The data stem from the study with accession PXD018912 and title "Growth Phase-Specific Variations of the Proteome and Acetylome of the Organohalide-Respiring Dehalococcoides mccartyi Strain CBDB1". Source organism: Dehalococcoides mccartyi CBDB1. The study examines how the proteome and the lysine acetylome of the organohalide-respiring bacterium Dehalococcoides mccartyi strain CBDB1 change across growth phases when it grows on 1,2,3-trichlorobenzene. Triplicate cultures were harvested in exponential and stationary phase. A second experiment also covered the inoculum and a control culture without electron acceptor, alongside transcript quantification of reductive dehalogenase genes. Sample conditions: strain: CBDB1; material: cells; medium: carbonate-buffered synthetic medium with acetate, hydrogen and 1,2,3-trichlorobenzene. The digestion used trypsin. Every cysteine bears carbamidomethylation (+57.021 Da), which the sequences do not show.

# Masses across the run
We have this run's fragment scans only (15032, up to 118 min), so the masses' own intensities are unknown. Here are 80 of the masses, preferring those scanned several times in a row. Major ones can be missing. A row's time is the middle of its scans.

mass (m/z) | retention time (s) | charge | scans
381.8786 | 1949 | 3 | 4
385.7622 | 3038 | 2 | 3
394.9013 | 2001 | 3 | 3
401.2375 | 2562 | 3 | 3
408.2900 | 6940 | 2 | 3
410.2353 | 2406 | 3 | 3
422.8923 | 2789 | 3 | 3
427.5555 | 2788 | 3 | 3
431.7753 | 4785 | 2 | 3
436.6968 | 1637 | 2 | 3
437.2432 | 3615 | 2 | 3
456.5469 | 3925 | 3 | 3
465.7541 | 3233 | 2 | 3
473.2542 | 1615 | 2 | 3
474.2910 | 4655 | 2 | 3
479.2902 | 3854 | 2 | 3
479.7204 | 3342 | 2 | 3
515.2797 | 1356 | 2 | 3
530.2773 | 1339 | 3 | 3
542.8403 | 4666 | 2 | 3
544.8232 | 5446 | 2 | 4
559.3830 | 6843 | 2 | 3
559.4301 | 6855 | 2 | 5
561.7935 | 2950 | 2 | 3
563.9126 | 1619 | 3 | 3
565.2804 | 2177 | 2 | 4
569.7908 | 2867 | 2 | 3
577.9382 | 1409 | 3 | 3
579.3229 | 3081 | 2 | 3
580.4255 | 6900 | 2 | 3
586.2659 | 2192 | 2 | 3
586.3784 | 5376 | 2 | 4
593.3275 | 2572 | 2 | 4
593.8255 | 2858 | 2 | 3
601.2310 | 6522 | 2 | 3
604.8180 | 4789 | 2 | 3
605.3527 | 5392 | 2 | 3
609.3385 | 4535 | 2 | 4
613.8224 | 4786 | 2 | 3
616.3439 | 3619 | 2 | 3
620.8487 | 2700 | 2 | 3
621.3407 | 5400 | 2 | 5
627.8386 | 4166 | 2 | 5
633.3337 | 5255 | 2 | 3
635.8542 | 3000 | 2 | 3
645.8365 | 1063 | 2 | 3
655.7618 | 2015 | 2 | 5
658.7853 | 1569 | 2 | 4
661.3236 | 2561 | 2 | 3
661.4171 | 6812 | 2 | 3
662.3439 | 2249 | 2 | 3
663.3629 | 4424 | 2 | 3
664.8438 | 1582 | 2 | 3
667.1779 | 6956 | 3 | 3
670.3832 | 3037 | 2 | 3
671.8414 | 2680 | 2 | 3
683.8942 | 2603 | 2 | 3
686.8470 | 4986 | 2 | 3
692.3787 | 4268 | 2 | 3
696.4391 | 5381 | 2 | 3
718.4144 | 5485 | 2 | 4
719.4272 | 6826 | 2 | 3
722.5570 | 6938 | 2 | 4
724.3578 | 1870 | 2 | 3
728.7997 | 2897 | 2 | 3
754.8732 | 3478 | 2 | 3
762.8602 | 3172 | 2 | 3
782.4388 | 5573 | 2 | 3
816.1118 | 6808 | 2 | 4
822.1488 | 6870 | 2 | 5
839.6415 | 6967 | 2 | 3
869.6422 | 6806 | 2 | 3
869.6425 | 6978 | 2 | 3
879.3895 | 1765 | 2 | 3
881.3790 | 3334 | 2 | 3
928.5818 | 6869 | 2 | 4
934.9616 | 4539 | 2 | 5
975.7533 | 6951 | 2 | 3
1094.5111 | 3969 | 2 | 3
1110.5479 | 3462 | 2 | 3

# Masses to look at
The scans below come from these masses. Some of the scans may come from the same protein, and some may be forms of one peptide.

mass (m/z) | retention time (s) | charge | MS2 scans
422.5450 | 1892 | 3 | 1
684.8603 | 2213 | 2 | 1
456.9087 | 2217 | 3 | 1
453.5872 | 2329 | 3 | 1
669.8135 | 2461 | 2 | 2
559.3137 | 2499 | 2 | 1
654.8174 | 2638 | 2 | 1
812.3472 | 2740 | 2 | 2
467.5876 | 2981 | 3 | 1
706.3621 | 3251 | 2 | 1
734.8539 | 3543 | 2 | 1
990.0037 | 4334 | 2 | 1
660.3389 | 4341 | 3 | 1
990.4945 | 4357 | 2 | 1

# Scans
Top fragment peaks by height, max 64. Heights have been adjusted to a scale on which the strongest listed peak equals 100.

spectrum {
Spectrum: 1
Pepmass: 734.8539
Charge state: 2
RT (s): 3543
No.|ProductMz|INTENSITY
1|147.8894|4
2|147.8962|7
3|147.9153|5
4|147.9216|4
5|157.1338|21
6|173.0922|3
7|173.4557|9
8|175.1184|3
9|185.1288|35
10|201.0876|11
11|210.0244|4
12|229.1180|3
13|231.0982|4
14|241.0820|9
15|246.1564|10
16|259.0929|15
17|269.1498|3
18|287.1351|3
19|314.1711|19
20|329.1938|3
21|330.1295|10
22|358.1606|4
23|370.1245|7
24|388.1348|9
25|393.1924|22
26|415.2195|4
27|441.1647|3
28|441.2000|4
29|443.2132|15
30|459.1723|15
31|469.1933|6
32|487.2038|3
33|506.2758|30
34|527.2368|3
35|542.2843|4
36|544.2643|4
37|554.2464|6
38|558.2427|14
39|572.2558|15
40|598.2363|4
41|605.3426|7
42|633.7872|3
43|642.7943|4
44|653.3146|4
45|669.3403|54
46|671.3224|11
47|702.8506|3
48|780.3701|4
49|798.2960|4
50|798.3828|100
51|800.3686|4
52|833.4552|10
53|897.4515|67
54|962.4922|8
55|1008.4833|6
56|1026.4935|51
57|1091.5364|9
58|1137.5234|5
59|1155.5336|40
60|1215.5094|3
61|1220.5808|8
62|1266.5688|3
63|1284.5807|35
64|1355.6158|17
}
Identified fragments: {"y1": 175.1184, "y2": 246.1564, "y3": 393.1924, "y4": 506.2758, "y5": 669.3403, "y6": 798.3828, "y7": 897.4515, "y8": 1026.4935, "y9": 1155.5336, "y10": 1284.5807, "y10²⁺": 642.7943, "y11": 1355.6158, "b2": 185.1288, "b3": 314.1711, "b4": 443.2132, "b5": 572.2558, "b6": 671.3224, "b7": 800.3686, "y3-CH4SO": 329.1938, "y5-CH4SO": 605.3426, "y6-H2O": 780.3701, "y7-CH4SO": 833.4552, "y8-CH4SO": 962.4922, "y8-H2O": 1008.4833, "y9-CH4SO": 1091.5364, "y9-H2O": 1137.5234, "y10-CH4SO": 1220.5808, "y10-H2O": 1266.5688, "y10-H2O²⁺": 633.7872, "b5-H2O": 554.2464, "b6-H2O": 653.3146, "a2": 157.1338, "a4": 415.2195, "a5": 544.2643, "parent-CH4SO²⁺": 702.8506, "internal AE-CO": 173.0922, "internal AE": 201.0876, "internal EV": 229.1180, "internal EE-CO": 231.0982, "internal EE-H2O": 241.0820, "internal EE": 259.0929, "internal AEE": 330.1295, "internal EEV": 358.1606, "internal EEE-H2O": 370.1245, "internal EEE": 388.1348, "internal AEEE": 459.1723, "internal EEEV": 487.2038}
Likeliest peptide: IAEEEVEYLM[+15.9949]AR
P(correct): 0.99
Protein: Iron-regulated ABC transporter, subunit SufB-related (sufB, A0A916KMD6)

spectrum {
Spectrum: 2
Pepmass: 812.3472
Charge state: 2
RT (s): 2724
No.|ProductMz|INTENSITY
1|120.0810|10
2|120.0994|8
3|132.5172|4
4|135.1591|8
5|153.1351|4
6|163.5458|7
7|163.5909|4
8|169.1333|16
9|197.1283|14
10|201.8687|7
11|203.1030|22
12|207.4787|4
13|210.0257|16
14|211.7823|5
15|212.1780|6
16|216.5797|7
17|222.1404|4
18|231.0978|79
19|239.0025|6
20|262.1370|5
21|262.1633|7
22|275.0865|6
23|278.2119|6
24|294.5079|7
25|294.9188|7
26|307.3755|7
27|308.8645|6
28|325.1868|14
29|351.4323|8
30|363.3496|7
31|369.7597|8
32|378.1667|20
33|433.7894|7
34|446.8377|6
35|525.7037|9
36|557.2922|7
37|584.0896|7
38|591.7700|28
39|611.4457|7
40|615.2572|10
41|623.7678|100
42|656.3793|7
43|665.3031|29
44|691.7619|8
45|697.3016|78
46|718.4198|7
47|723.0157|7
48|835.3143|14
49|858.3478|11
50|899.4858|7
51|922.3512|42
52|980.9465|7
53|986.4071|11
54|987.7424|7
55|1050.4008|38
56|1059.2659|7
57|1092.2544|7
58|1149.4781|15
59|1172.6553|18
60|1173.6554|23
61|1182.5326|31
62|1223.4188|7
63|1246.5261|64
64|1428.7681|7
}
Identified fragments: {"y6": 835.3143, "y7": 922.3512, "y8": 1050.4008, "y8²⁺": 525.7037, "y9": 1149.4781, "y10": 1246.5261, "y10²⁺": 623.7678, "y11²⁺": 697.3016, "b2": 231.0978, "b3": 378.1667, "y7-CH4SO": 858.3478, "y8-CH4SO": 986.4071, "y10-CH4SO": 1182.5326, "y10-CH4SO²⁺": 591.7700, "y10-NH3²⁺": 615.2572, "y11-CH4SO²⁺": 665.3031, "a2": 203.1030, "internal PV-CO": 169.1333, "internal PV": 197.1283, "internal PVQ": 325.1868, "immonium F": 120.0810}
Likeliest peptide: TEFPVQSCM[+15.9949]YM[+15.9949]AK
P(correct): 0.99
Protein: Iron-regulated ABC transporter, subunit SufB-related (sufB, A0A916KMD6)

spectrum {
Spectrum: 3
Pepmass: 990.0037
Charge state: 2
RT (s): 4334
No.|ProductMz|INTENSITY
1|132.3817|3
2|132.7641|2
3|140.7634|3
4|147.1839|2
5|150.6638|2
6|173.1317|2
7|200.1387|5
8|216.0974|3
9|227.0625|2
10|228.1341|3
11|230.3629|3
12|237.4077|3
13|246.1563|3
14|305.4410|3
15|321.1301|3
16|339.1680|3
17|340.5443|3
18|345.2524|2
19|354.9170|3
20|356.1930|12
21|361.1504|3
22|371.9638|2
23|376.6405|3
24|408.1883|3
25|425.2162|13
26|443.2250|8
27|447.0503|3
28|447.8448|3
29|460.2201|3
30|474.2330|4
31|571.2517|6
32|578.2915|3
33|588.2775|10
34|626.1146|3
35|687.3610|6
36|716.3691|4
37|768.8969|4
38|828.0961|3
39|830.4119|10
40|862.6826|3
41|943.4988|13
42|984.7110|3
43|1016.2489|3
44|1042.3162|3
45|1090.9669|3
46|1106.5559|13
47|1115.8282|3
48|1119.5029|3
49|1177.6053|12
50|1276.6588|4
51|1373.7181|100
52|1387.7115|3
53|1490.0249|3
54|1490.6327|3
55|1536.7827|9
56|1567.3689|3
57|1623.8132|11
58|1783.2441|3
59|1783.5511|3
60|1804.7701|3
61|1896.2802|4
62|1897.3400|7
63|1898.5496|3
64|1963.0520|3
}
Identified fragments: {"y2": 246.1563, "y7": 716.3691, "y8": 830.4119, "y9": 943.4988, "y10": 1106.5559, "y11": 1177.6053, "y12": 1276.6588, "y13": 1373.7181, "y13²⁺": 687.3610, "y14": 1536.7827, "y14²⁺": 768.8969, "y15": 1623.8132, "b2": 228.1341, "b3": 356.1930, "b4": 443.2250, "b3-NH3": 339.1680, "b4-H2O": 425.2162, "b5-H2O": 588.2775, "a2": 200.1387, "internal QS": 216.0974}
Likeliest peptide: NLQSYPVAYLNGENAVAR
P(correct): 0.99
Protein: Iron-regulated ABC transporter, subunit SufB-related (sufB, A0A916KMD6)

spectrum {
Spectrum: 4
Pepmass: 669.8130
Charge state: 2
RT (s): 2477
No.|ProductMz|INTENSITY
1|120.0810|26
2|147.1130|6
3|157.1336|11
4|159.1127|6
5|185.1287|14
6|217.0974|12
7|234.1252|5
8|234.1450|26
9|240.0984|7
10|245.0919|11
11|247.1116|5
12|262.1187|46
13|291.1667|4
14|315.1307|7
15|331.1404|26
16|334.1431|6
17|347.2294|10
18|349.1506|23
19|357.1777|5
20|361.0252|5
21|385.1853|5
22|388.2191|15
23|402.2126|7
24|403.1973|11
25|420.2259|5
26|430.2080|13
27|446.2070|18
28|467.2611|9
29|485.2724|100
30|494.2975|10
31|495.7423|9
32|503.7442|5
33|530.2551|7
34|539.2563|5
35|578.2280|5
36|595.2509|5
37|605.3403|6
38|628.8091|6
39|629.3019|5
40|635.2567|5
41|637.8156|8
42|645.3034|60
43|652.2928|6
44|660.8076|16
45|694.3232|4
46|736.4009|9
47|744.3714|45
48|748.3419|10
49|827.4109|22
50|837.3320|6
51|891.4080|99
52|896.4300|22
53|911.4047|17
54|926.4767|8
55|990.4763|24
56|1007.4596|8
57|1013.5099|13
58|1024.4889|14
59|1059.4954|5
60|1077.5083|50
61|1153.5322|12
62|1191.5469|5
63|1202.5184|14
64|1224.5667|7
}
Identified fragments: {"y1": 147.1130, "y2": 234.1450, "y3": 291.1667, "y4": 388.2191, "y5": 485.2724, "y6": 645.3034, "y7": 744.3714, "y8": 891.4080, "y8²⁺": 446.2070, "y9": 990.4763, "y9²⁺": 495.7423, "y10": 1077.5083, "y10²⁺": 539.2563, "y11": 1191.5469, "b2": 262.1187, "b3": 349.1506, "b5": 595.2509, "b6": 694.3232, "y5-H2O": 467.2611, "y8-CH4SO": 827.4109, "y9-CH4SO": 926.4767, "y10-CH4SO": 1013.5099, "y10-H2O": 1059.4954, "y10-H2O²⁺": 530.2551, "b2-NH3": 245.0919, "b3-H2O": 331.1404, "b4-H2O": 430.2080, "b5-NH3": 578.2280, "b7-NH3": 837.3320, "a2": 234.1252, "parent-CH4SO²⁺": 637.8156, "parent-H2O²⁺": 660.8076, "internal VM[+15.9949]": 247.1116, "internal SVM[+15.9949]": 334.1431, "immonium F": 120.0810}
Likeliest peptide: FNSVM[+15.9949]VCPPGSK
P(correct): 0.99
Protein: Iron-regulated ABC transporter, subunit SufB-related (sufB, A0A916KMD6)
Looks chimeric with: LAEQCNQFLSK [z=2] - b2 185.1287, y3 347.2294, y4 494.2975, y6 736.4009, y7 896.4300, y8 1024.4889, y9 1153.5322, y10 1224.5667

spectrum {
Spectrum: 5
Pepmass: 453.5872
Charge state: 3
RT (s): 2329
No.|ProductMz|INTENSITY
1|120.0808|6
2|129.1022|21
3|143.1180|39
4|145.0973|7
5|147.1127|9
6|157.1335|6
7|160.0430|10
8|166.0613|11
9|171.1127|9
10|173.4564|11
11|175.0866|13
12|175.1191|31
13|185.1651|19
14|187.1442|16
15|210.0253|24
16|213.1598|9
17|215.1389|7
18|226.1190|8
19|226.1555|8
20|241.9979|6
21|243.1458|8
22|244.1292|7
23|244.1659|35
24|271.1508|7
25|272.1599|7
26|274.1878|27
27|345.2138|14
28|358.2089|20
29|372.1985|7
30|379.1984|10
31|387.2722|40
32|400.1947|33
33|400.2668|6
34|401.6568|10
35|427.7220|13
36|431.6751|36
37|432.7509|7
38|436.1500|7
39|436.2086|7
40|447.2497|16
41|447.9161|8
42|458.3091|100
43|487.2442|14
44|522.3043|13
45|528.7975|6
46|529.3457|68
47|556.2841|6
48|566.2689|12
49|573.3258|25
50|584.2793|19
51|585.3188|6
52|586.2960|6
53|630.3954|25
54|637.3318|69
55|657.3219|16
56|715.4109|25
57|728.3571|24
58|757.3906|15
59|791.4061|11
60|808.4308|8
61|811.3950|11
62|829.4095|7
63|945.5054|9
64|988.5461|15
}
Identified fragments: {"y1": 175.1191, "y2": 274.1878, "y3": 387.2722, "y4": 458.3091, "y5": 529.3457, "y6": 630.3954, "y9": 945.5054, "b2": 171.1127, "b6": 657.3219, "b7": 728.3571, "b8": 829.4095, "y11-H2O²⁺": 585.3188, "b8-H2O": 811.3950, "a2": 143.1180, "parent-H2O³⁺": 447.2497, "internal ATA-H2O": 226.1190, "internal ATA": 244.1292}
Likeliest peptide: GLNKDEATAAIVR selected as M+1
P(correct): 0.99
Protein: Iron-regulated ABC transporter, subunit SufB-related (sufB, A0A916KMD6)

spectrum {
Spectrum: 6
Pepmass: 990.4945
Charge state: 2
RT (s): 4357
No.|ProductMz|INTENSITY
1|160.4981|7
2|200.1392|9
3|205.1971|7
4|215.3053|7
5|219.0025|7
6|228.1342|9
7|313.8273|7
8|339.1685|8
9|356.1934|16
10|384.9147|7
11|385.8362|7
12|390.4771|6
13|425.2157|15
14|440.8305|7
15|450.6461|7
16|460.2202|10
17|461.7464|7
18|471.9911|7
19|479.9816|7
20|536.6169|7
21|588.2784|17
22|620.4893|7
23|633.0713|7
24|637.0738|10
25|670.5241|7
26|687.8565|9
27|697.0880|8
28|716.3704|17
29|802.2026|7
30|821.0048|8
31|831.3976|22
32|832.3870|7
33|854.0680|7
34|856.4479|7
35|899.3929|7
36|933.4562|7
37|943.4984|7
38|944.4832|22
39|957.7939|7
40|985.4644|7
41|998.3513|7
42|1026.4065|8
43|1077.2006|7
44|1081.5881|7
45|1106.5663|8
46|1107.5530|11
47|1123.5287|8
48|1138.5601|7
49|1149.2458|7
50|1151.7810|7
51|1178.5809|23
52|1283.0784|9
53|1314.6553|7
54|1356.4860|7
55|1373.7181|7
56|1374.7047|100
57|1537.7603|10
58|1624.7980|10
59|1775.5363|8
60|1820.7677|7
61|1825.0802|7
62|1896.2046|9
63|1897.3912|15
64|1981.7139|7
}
Relative to scan 3, the neutral mass is about 0.98 Da heavier. Shared peaks include that scan's b2, b3 and y7. Shifted by that mass: that scan's y8 to 831.3976, y9 to 944.4832, y10 to 1107.5530, y11 to 1178.5809, y13 to 1374.7047.
Identified fragments: {"y7": 716.3704, "y8": 831.3976, "y9": 944.4832, "y10": 1107.5530, "y11": 1178.5809, "y13": 1374.7047, "y13²⁺": 687.8565, "y14": 1537.7603, "y15": 1624.7980, "b2": 228.1342, "b3": 356.1934, "b3-NH3": 339.1685, "b4-H2O": 425.2157, "b5-H2O": 588.2784, "a2": 200.1392}
Likeliest peptide: NLQSYPVAYLN[+0.9840]GENAVAR
P(correct): 0.99
Protein: Iron-regulated ABC transporter, subunit SufB-related (sufB, A0A916KMD6)

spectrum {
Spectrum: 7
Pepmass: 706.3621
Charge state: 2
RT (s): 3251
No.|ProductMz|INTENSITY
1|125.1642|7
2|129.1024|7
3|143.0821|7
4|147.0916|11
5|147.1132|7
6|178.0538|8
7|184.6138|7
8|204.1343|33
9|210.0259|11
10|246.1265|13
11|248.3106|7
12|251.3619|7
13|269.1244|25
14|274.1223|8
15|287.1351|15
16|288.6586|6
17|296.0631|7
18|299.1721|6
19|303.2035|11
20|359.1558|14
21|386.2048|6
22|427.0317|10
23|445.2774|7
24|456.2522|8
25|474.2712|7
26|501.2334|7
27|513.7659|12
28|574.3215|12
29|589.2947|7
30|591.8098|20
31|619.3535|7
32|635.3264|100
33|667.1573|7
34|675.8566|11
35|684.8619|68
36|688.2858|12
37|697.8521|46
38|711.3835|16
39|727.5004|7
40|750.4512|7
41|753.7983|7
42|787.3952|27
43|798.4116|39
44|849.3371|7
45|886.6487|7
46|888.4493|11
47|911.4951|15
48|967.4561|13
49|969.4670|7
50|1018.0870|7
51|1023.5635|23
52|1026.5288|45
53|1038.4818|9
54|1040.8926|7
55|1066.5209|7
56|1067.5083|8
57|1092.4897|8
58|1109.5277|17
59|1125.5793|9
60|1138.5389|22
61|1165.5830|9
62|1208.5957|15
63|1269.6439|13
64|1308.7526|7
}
Identified fragments: {"y1": 147.1132, "y2": 204.1343, "y3": 303.2035, "y5": 445.2774, "y6": 574.3215, "y7": 711.3835, "y8": 798.4116, "y9": 911.4951, "y9²⁺": 456.2522, "y10": 1026.5288, "y10²⁺": 513.7659, "y11": 1125.5793, "y12²⁺": 591.8098, "y13": 1269.6439, "y13²⁺": 635.3264, "b1": 143.0821, "b3": 287.1351, "b4": 386.2048, "b5": 501.2334, "b9": 967.4561, "b10": 1038.4818, "b11": 1109.5277, "b12": 1208.5957, "y1-H2O": 129.1024, "y12-NH3": 1165.5830, "b3-H2O": 269.1244, "parent-NH3²⁺": 697.8521, "internal AAVG": 299.1721, "internal SGVD": 359.1558}
Likeliest peptide: [+43.0058]-VSGVDLSHEAAVGK
P(correct): 0.80
Protein: Iron-regulated ABC transporter, subunit SufB-related (sufB, A0A916KMD6), if the peptide is right

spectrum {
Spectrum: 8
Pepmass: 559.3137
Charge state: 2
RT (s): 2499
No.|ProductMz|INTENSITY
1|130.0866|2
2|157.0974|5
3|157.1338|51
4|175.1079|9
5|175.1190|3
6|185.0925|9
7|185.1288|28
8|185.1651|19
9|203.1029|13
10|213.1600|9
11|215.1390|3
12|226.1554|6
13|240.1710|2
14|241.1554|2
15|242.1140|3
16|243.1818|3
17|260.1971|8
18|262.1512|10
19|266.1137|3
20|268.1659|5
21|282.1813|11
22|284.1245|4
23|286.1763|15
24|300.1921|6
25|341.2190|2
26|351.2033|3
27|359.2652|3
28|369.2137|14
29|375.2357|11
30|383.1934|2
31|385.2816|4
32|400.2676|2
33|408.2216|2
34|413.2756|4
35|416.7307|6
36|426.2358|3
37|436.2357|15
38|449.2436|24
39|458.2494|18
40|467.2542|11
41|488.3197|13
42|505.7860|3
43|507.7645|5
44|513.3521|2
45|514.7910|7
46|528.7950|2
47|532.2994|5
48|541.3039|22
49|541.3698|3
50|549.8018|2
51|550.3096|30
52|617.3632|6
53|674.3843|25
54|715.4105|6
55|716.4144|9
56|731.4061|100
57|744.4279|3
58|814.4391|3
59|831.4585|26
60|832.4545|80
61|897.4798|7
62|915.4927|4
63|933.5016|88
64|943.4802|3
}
Identified fragments: {"y1": 175.1190, "y2": 262.1512, "y3": 375.2357, "y4": 488.3197, "y5": 617.3632, "y6": 674.3843, "y7": 731.4061, "y8": 832.4545, "y8²⁺": 416.7307, "y9": 933.5016, "y9²⁺": 467.2542, "b2": 185.1288, "b3": 286.1763, "y8-H2O": 814.4391, "y8-NH3²⁺": 408.2216, "y9-H2O": 915.4927, "y9-H2O²⁺": 458.2494, "y10-H2O²⁺": 514.7910, "b3-H2O": 268.1659, "b4-H2O": 369.2137, "b5-H2O": 426.2358, "a2": 157.1338, "parent-H2O²⁺": 550.3096, "internal TT-CO": 175.1079, "internal TT-H2O": 185.0925, "internal TT": 203.1029, "internal LT": 215.1390}
Likeliest peptide: ALTTGGEIISR
P(correct): 0.99
Protein: Iron-regulated ABC transporter, subunit SufB-related (sufB, A0A916KMD6)

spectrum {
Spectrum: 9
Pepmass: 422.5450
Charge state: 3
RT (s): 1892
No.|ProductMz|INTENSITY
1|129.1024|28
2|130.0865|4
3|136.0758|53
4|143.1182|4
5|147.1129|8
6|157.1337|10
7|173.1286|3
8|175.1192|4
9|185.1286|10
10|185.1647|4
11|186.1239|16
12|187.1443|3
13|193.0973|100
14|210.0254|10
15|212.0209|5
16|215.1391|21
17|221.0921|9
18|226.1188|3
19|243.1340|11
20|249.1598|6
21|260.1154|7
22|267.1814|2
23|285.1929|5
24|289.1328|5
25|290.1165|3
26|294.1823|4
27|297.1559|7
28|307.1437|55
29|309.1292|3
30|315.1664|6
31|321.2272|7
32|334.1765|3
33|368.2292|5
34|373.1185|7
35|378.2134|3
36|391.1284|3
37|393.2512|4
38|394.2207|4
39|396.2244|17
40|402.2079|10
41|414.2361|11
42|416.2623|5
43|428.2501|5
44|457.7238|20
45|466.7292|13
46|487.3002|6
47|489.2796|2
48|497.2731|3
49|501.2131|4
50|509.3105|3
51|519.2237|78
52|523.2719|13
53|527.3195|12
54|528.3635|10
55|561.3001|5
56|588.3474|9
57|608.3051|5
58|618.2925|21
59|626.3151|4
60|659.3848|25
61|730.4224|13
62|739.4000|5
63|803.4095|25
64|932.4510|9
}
Identified fragments: {"y1": 147.1129, "y2": 307.1437, "y4": 519.2237, "y4²⁺": 260.1154, "y5": 618.2925, "y7": 803.4095, "y7²⁺": 402.2079, "y8": 932.4510, "y8²⁺": 466.7292, "y9²⁺": 523.2719, "b2": 221.0921, "b3": 334.1765, "y1-H2O": 129.1024, "y1-NH3": 130.0865, "y2-H2O": 289.1328, "y2-NH3": 290.1165, "y4-H2O": 501.2131, "y8-H2O²⁺": 457.7238, "a2": 193.0973, "internal GK": 186.1239, "internal IE-CO": 215.1391, "internal IE": 243.1340, "internal GKV": 285.1929, "internal EGK-H2O": 297.1559, "internal EGK": 315.1664, "internal PDC": 373.1185, "internal EGKV": 414.2361, "immonium Y": 136.0758}
Likeliest peptide: GYIEGKVPDCK
P(correct): 0.99
Protein: Iron-regulated ABC transporter, subunit SufB-related (sufB, A0A916KMD6)
Looks chimeric with: IAATAALGR [z=2] - y1 175.1192, b2 185.1286, y4 416.2623, b5 428.2501, y5 487.3002, y6 588.3474, y7 659.3848, y8 730.4224

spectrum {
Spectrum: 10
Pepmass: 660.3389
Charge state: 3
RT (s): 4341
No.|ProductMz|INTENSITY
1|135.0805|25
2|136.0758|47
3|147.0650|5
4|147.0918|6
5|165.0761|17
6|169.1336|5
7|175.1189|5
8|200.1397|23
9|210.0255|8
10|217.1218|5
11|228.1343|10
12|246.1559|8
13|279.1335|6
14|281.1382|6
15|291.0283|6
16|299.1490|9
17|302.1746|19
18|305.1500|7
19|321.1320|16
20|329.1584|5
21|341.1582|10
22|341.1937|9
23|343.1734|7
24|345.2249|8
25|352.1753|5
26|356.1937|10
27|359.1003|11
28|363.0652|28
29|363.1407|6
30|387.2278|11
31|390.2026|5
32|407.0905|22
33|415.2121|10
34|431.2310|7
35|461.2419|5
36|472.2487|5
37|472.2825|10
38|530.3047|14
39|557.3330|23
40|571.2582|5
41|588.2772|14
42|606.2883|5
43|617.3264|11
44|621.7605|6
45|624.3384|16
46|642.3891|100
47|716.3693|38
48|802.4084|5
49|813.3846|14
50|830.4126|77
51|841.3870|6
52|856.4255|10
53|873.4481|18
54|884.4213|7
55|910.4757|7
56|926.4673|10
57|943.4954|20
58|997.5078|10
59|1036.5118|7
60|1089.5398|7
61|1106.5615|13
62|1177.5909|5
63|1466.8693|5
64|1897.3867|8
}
The same neutral mass as scan 3, in a different charge state and at about the same time. The peaks in common include that scan's b2, b3, y2, y7, y8, y9, y10 and y11.
Identified fragments: {"y1": 175.1189, "y2": 246.1559, "y3": 345.2249, "y5": 530.3047, "y7": 716.3693, "y8": 830.4126, "y9": 943.4954, "y9²⁺": 472.2487, "y10": 1106.5615, "y11": 1177.5909, "b2": 228.1343, "b3": 356.1937, "b5": 606.2883, "b7": 802.4084, "b8": 873.4481, "b9": 1036.5118, "y8-NH3": 813.3846, "y9-NH3": 926.4673, "y10-NH3": 1089.5398, "b5-H2O": 588.2772, "b8-NH3": 856.4255, "a2": 200.1397, "internal YPVA": 431.2310, "immonium Y": 136.0758}
Likeliest peptide: NLQSYPVAYLNGENAVAR
P(correct): 0.99
Protein: Iron-regulated ABC transporter, subunit SufB-related (sufB, A0A916KMD6)

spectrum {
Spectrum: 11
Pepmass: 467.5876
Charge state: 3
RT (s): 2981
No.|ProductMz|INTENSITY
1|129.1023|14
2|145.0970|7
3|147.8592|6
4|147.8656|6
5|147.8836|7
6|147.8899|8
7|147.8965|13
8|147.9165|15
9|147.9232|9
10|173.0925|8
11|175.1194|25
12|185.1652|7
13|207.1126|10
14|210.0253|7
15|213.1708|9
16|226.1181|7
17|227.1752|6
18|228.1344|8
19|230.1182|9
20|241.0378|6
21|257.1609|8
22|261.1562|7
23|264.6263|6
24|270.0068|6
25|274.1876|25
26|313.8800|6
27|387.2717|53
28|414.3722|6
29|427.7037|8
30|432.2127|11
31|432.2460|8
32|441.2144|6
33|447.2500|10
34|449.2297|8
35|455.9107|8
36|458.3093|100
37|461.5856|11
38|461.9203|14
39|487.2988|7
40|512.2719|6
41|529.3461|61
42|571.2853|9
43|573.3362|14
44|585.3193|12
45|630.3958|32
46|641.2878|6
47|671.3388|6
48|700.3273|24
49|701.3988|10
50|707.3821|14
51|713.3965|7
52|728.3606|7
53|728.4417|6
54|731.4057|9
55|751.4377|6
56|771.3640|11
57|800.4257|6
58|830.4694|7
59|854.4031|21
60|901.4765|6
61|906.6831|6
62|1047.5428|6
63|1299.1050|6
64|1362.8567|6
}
Identified fragments: {"y1": 175.1194, "y2": 274.1876, "y3": 387.2717, "y4": 458.3093, "y5": 529.3461, "y6": 630.3958, "y8": 830.4694, "b5": 571.2853, "b6": 700.3273, "b7": 771.3640, "y2-NH3": 257.1609, "y11-H2O²⁺": 585.3193, "b8-H2O": 854.4031, "b8-H2O²⁺": 427.7037, "parent-H2O³⁺": 461.5856, "internal AT-CO": 145.0970, "internal AT": 173.0925, "internal LN": 228.1344, "parent-H2O³⁺ M+1": 461.9203}
Likeliest peptide: [+43.0058]-GLNKDEATAAIVR
P(correct): 0.75
Close rivals: GLNK[+43.0058]DEATAAIVR - 0.10
These differ only in where the modification sits.
Protein: Iron-regulated ABC transporter, subunit SufB-related (sufB, A0A916KMD6)

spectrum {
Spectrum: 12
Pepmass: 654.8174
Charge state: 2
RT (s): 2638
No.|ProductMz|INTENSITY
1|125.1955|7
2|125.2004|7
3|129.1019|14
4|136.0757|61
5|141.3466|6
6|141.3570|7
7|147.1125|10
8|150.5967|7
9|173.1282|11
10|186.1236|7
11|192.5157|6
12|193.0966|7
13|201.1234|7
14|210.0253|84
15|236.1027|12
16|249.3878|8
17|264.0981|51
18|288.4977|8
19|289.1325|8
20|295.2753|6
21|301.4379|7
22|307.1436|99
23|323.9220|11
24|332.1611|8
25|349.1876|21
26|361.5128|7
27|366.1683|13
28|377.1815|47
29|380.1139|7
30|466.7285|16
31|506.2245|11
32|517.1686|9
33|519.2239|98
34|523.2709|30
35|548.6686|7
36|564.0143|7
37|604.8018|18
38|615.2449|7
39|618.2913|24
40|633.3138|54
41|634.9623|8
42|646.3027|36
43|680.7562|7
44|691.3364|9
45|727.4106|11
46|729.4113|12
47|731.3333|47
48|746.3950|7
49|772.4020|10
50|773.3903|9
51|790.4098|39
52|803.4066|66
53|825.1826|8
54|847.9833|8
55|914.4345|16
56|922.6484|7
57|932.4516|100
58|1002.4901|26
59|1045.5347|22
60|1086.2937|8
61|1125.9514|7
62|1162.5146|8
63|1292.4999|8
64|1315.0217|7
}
Relative to scan 9, this peptide measures about 43.01 Da heavier. The peaks in common include that scan's y1, y2, y4, y5, y7, y8, y8²⁺ and y9²⁺. Shifted by that mass: that scan's b2 to 264.0981, b3 to 377.1815.
Identified fragments: {"y1": 147.1125, "y2": 307.1436, "y4": 519.2239, "y5": 618.2913, "y7": 803.4066, "y8": 932.4516, "y8²⁺": 466.7285, "y9": 1045.5347, "y9²⁺": 523.2709, "y10²⁺": 604.8018, "b2": 264.0981, "b3": 377.1815, "b4": 506.2245, "b6": 691.3364, "b7": 790.4098, "b9": 1002.4901, "b10": 1162.5146, "y1-H2O": 129.1019, "y2-H2O": 289.1325, "y8-H2O": 914.4345, "b7-H2O": 772.4020, "b7-NH3": 773.3903, "a2": 236.1027, "a3": 349.1876, "parent-NH3²⁺": 646.3027, "internal GK": 186.1236, "immonium Y": 136.0757}
Likeliest peptide: [+43.0058]-GYIEGKVPDCK
P(correct): 0.80
Protein: Iron-regulated ABC transporter, subunit SufB-related (sufB, A0A916KMD6), if the peptide is right

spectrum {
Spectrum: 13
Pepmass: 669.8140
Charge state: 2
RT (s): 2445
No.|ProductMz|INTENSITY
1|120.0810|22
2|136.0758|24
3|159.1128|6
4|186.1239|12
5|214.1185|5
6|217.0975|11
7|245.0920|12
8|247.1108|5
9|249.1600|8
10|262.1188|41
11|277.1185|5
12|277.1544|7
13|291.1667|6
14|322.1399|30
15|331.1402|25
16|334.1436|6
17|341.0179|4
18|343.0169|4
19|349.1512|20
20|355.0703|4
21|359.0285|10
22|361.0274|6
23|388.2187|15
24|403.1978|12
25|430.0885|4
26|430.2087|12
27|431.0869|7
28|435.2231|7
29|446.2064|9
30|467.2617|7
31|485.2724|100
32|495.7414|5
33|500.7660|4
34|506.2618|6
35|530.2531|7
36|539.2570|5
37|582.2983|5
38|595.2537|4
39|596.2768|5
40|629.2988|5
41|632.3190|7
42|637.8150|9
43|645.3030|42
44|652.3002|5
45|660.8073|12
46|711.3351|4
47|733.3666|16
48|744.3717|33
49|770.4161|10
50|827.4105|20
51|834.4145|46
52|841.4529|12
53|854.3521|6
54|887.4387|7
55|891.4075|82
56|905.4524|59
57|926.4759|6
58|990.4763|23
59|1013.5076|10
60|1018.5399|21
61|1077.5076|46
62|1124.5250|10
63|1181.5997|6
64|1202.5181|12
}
The same precursor as scan 4. Recurring here: that scan's y6, y7, y8, y8²⁺, y9, y9²⁺, y10 and y10²⁺.
Identified fragments: {"y3": 291.1667, "y4": 388.2187, "y5": 485.2724, "y6": 645.3030, "y7": 744.3717, "y8": 891.4075, "y8²⁺": 446.2064, "y9": 990.4763, "y9²⁺": 495.7414, "y10": 1077.5076, "y10²⁺": 539.2570, "y11²⁺": 596.2768, "b2": 262.1188, "b3": 349.1512, "b5": 595.2537, "b7": 854.3521, "y5-H2O": 467.2617, "y8-CH4SO": 827.4105, "y9-CH4SO": 926.4759, "y10-CH4SO": 1013.5076, "y10-H2O²⁺": 530.2531, "b2-NH3": 245.0920, "b3-H2O": 331.1402, "b4-H2O": 430.2087, "parent-CH4SO²⁺": 637.8150, "parent-H2O²⁺": 660.8073, "internal VM[+15.9949]": 247.1108, "internal SVM[+15.9949]": 334.1436, "immonium F": 120.0810}
Likeliest peptide: FNSVM[+15.9949]VCPPGSK
P(correct): 0.99
Protein: Iron-regulated ABC transporter, subunit SufB-related (sufB, A0A916KMD6)
Looks chimeric with: SAYLATTM[+15.9949]GPGVR [z=2] - b3 322.1399, b4 435.2231, b5 506.2618, y6 632.3190, y7 733.3666, y8 834.4145, y9 905.4524, y10 1018.5399, y11 1181.5997

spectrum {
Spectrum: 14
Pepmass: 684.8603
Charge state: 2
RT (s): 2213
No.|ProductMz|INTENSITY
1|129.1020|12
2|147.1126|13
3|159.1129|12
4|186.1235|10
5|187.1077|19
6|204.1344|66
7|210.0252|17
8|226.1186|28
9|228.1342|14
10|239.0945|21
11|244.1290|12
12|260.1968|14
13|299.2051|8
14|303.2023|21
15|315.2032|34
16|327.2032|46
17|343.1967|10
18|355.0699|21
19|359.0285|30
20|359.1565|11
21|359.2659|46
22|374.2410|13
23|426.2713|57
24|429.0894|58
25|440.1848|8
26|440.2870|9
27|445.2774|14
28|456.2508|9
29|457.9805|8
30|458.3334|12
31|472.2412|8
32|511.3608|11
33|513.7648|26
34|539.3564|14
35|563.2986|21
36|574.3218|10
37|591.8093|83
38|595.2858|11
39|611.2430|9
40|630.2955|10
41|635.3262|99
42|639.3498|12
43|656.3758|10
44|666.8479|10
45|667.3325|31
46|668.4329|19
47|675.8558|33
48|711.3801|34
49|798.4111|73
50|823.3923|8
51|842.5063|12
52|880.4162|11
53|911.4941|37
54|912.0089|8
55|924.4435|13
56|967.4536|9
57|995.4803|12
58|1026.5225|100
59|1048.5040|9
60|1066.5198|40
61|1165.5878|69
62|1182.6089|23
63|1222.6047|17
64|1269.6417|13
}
Identified fragments: {"y1": 147.1126, "y2": 204.1344, "y3": 303.2023, "y4": 374.2410, "y5": 445.2774, "y6": 574.3218, "y7": 711.3801, "y8": 798.4111, "y9": 911.4941, "y9²⁺": 456.2508, "y10": 1026.5225, "y10²⁺": 513.7648, "y11²⁺": 563.2986, "y12": 1182.6089, "y12²⁺": 591.8093, "y13": 1269.6417, "y13²⁺": 635.3262, "b2": 187.1077, "b3": 244.1290, "b4": 343.1967, "b9": 924.4435, "b10": 995.4803, "b11": 1066.5198, "b12": 1165.5878, "b13": 1222.6047, "y1-H2O": 129.1020, "y2-H2O": 186.1235, "b3-H2O": 226.1186, "b11-H2O": 1048.5040, "a2": 159.1129, "a4": 315.2032, "parent-H2O²⁺": 675.8558, "internal AVG": 228.1342, "internal SGVD": 359.1565}
Likeliest peptide: VSGVDLSHEAAVGK
P(correct): 0.99
Protein: Iron-regulated ABC transporter, subunit SufB-related (sufB, A0A916KMD6)

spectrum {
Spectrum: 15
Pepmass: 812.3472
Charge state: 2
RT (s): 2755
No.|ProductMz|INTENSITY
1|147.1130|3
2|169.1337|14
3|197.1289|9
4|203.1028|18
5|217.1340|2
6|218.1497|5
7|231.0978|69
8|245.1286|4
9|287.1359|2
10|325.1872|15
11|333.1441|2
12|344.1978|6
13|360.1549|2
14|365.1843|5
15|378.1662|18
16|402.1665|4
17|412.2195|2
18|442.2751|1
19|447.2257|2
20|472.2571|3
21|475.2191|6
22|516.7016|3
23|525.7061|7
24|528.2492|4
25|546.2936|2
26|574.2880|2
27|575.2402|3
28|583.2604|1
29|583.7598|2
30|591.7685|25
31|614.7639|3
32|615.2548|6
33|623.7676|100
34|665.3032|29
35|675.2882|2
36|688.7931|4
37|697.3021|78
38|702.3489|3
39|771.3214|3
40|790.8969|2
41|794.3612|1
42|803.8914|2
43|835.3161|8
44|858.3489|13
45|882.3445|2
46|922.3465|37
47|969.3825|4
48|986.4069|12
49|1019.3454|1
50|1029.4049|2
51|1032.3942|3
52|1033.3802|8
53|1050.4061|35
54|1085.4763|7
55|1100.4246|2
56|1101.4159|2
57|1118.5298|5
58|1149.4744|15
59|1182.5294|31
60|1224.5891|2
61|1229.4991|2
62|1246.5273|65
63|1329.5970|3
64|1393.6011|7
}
The same precursor as scan 2. Recurring here: that scan's y6, y7, y8, y8²⁺, y9, y10, y10²⁺ and y11²⁺.
Identified fragments: {"y1": 147.1130, "y2": 218.1497, "y3": 365.1843, "y4": 528.2492, "y5": 675.2882, "y6": 835.3161, "y7": 922.3465, "y8": 1050.4061, "y8²⁺": 525.7061, "y9": 1149.4744, "y9²⁺": 575.2402, "y10": 1246.5273, "y10²⁺": 623.7676, "y11": 1393.6011, "y11²⁺": 697.3021, "b2": 231.0978, "b3": 378.1662, "b4": 475.2191, "b5": 574.2880, "b6": 702.3489, "y6-CH4SO": 771.3214, "y7-CH4SO": 858.3489, "y8-CH4SO": 986.4069, "y8-H2O": 1032.3942, "y8-NH3": 1033.3802, "y8-H2O²⁺": 516.7016, "y9-CH4SO": 1085.4763, "y10-CH4SO": 1182.5294, "y10-NH3": 1229.4991, "y10-CH4SO²⁺": 591.7685, "y10-H2O²⁺": 614.7639, "y10-NH3²⁺": 615.2548, "y11-CH4SO": 1329.5970, "y11-CH4SO²⁺": 665.3032, "y11-NH3²⁺": 688.7931, "b3-H2O": 360.1549, "a2": 203.1028, "a4": 447.2257, "a5": 546.2936, "internal PV-CO": 169.1337, "internal PV": 197.1289, "internal FP-CO": 217.1340, "internal FP": 245.1286, "internal PVQ": 325.1872, "internal FPV": 344.1978, "internal PVQS": 412.2195, "internal FPVQ": 472.2571}
Likeliest peptide: TEFPVQSCM[+15.9949]YM[+15.9949]AK
P(correct): 0.99
Protein: Iron-regulated ABC transporter, subunit SufB-related (sufB, A0A916KMD6)

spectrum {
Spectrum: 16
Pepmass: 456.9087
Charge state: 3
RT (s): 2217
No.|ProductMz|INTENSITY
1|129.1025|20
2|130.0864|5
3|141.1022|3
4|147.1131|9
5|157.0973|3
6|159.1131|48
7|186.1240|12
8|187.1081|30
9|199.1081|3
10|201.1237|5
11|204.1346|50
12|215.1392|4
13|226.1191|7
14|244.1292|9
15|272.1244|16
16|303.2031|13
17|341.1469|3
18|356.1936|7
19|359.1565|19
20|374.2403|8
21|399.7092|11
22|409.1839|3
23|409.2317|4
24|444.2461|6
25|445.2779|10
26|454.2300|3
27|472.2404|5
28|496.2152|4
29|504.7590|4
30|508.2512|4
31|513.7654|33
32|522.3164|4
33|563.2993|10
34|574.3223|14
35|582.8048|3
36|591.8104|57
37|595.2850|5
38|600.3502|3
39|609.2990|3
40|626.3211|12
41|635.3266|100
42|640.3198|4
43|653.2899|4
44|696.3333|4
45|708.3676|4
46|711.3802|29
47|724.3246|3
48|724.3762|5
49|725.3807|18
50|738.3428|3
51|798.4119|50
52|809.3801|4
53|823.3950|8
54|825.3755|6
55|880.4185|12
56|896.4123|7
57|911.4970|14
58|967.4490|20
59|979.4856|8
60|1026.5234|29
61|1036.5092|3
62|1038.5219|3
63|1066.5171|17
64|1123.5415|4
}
Same neutral mass as scan 14, at another charge and at about the same time. Recurring here: that scan's y7, y8, y9, y10, y10²⁺, y11²⁺, y12²⁺ and y13²⁺.
Identified fragments: {"y1": 147.1131, "y2": 204.1346, "y3": 303.2031, "y4": 374.2403, "y5": 445.2779, "y6": 574.3223, "y7": 711.3802, "y7²⁺": 356.1936, "y8": 798.4119, "y8²⁺": 399.7092, "y9": 911.4970, "y10": 1026.5234, "y10²⁺": 513.7654, "y11²⁺": 563.2993, "y12²⁺": 591.8104, "y13²⁺": 635.3266, "b2": 187.1081, "b3": 244.1292, "b11": 1066.5171, "y1-H2O": 129.1025, "y1-NH3": 130.0864, "y2-H2O": 186.1240, "y10-H2O²⁺": 504.7590, "y12-H2O²⁺": 582.8048, "y13-H2O²⁺": 626.3211, "b3-H2O": 226.1191, "a2": 159.1131, "a11": 1038.5219, "internal GV": 157.0973, "internal LS": 201.1237, "internal GVD": 272.1244, "internal SGVD": 359.1565, "internal HEAA": 409.1839}
Likeliest peptide: VSGVDLSHEAAVGK
P(correct): 0.99
Protein: Iron-regulated ABC transporter, subunit SufB-related (sufB, A0A916KMD6)

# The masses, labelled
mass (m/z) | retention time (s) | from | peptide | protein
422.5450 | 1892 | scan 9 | GYIEGKVPDCK | sufB
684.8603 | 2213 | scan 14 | VSGVDLSHEAAVGK | sufB
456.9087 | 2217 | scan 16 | VSGVDLSHEAAVGK | sufB
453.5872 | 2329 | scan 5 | GLNKDEATAAIVR selected as M+1 | sufB
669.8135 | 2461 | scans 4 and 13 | FNSVM[+15.9949]VCPPGSK | sufB
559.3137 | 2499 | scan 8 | ALTTGGEIISR | sufB
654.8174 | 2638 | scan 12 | [+43.0058]-GYIEGKVPDCK (uncertain) | sufB, if the peptide is right
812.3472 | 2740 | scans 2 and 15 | TEFPVQSCM[+15.9949]YM[+15.9949]AK | sufB
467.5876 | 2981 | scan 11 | [+43.0058]-GLNKDEATAAIVR (site uncertain) | sufB
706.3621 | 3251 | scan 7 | [+43.0058]-VSGVDLSHEAAVGK (uncertain) | sufB, if the peptide is right
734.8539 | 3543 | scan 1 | IAEEEVEYLM[+15.9949]AR | sufB
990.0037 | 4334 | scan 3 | NLQSYPVAYLNGENAVAR | sufB
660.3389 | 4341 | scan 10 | NLQSYPVAYLNGENAVAR | sufB
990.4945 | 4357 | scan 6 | NLQSYPVAYLN[+0.9840]GENAVAR | sufB

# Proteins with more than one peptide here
- Scans 1, 2, 3, 4, 5, 6, 8, 9, 10, 11, 13, 14, 15 and 16: 8 peptides of Iron-regulated ABC transporter, subunit SufB-related (sufB, A0A916KMD6). These scans cover residues 143-155, 245-274, 296-317 and 343-381 of its 411 residues. Scans 7 and 12 may belong here too.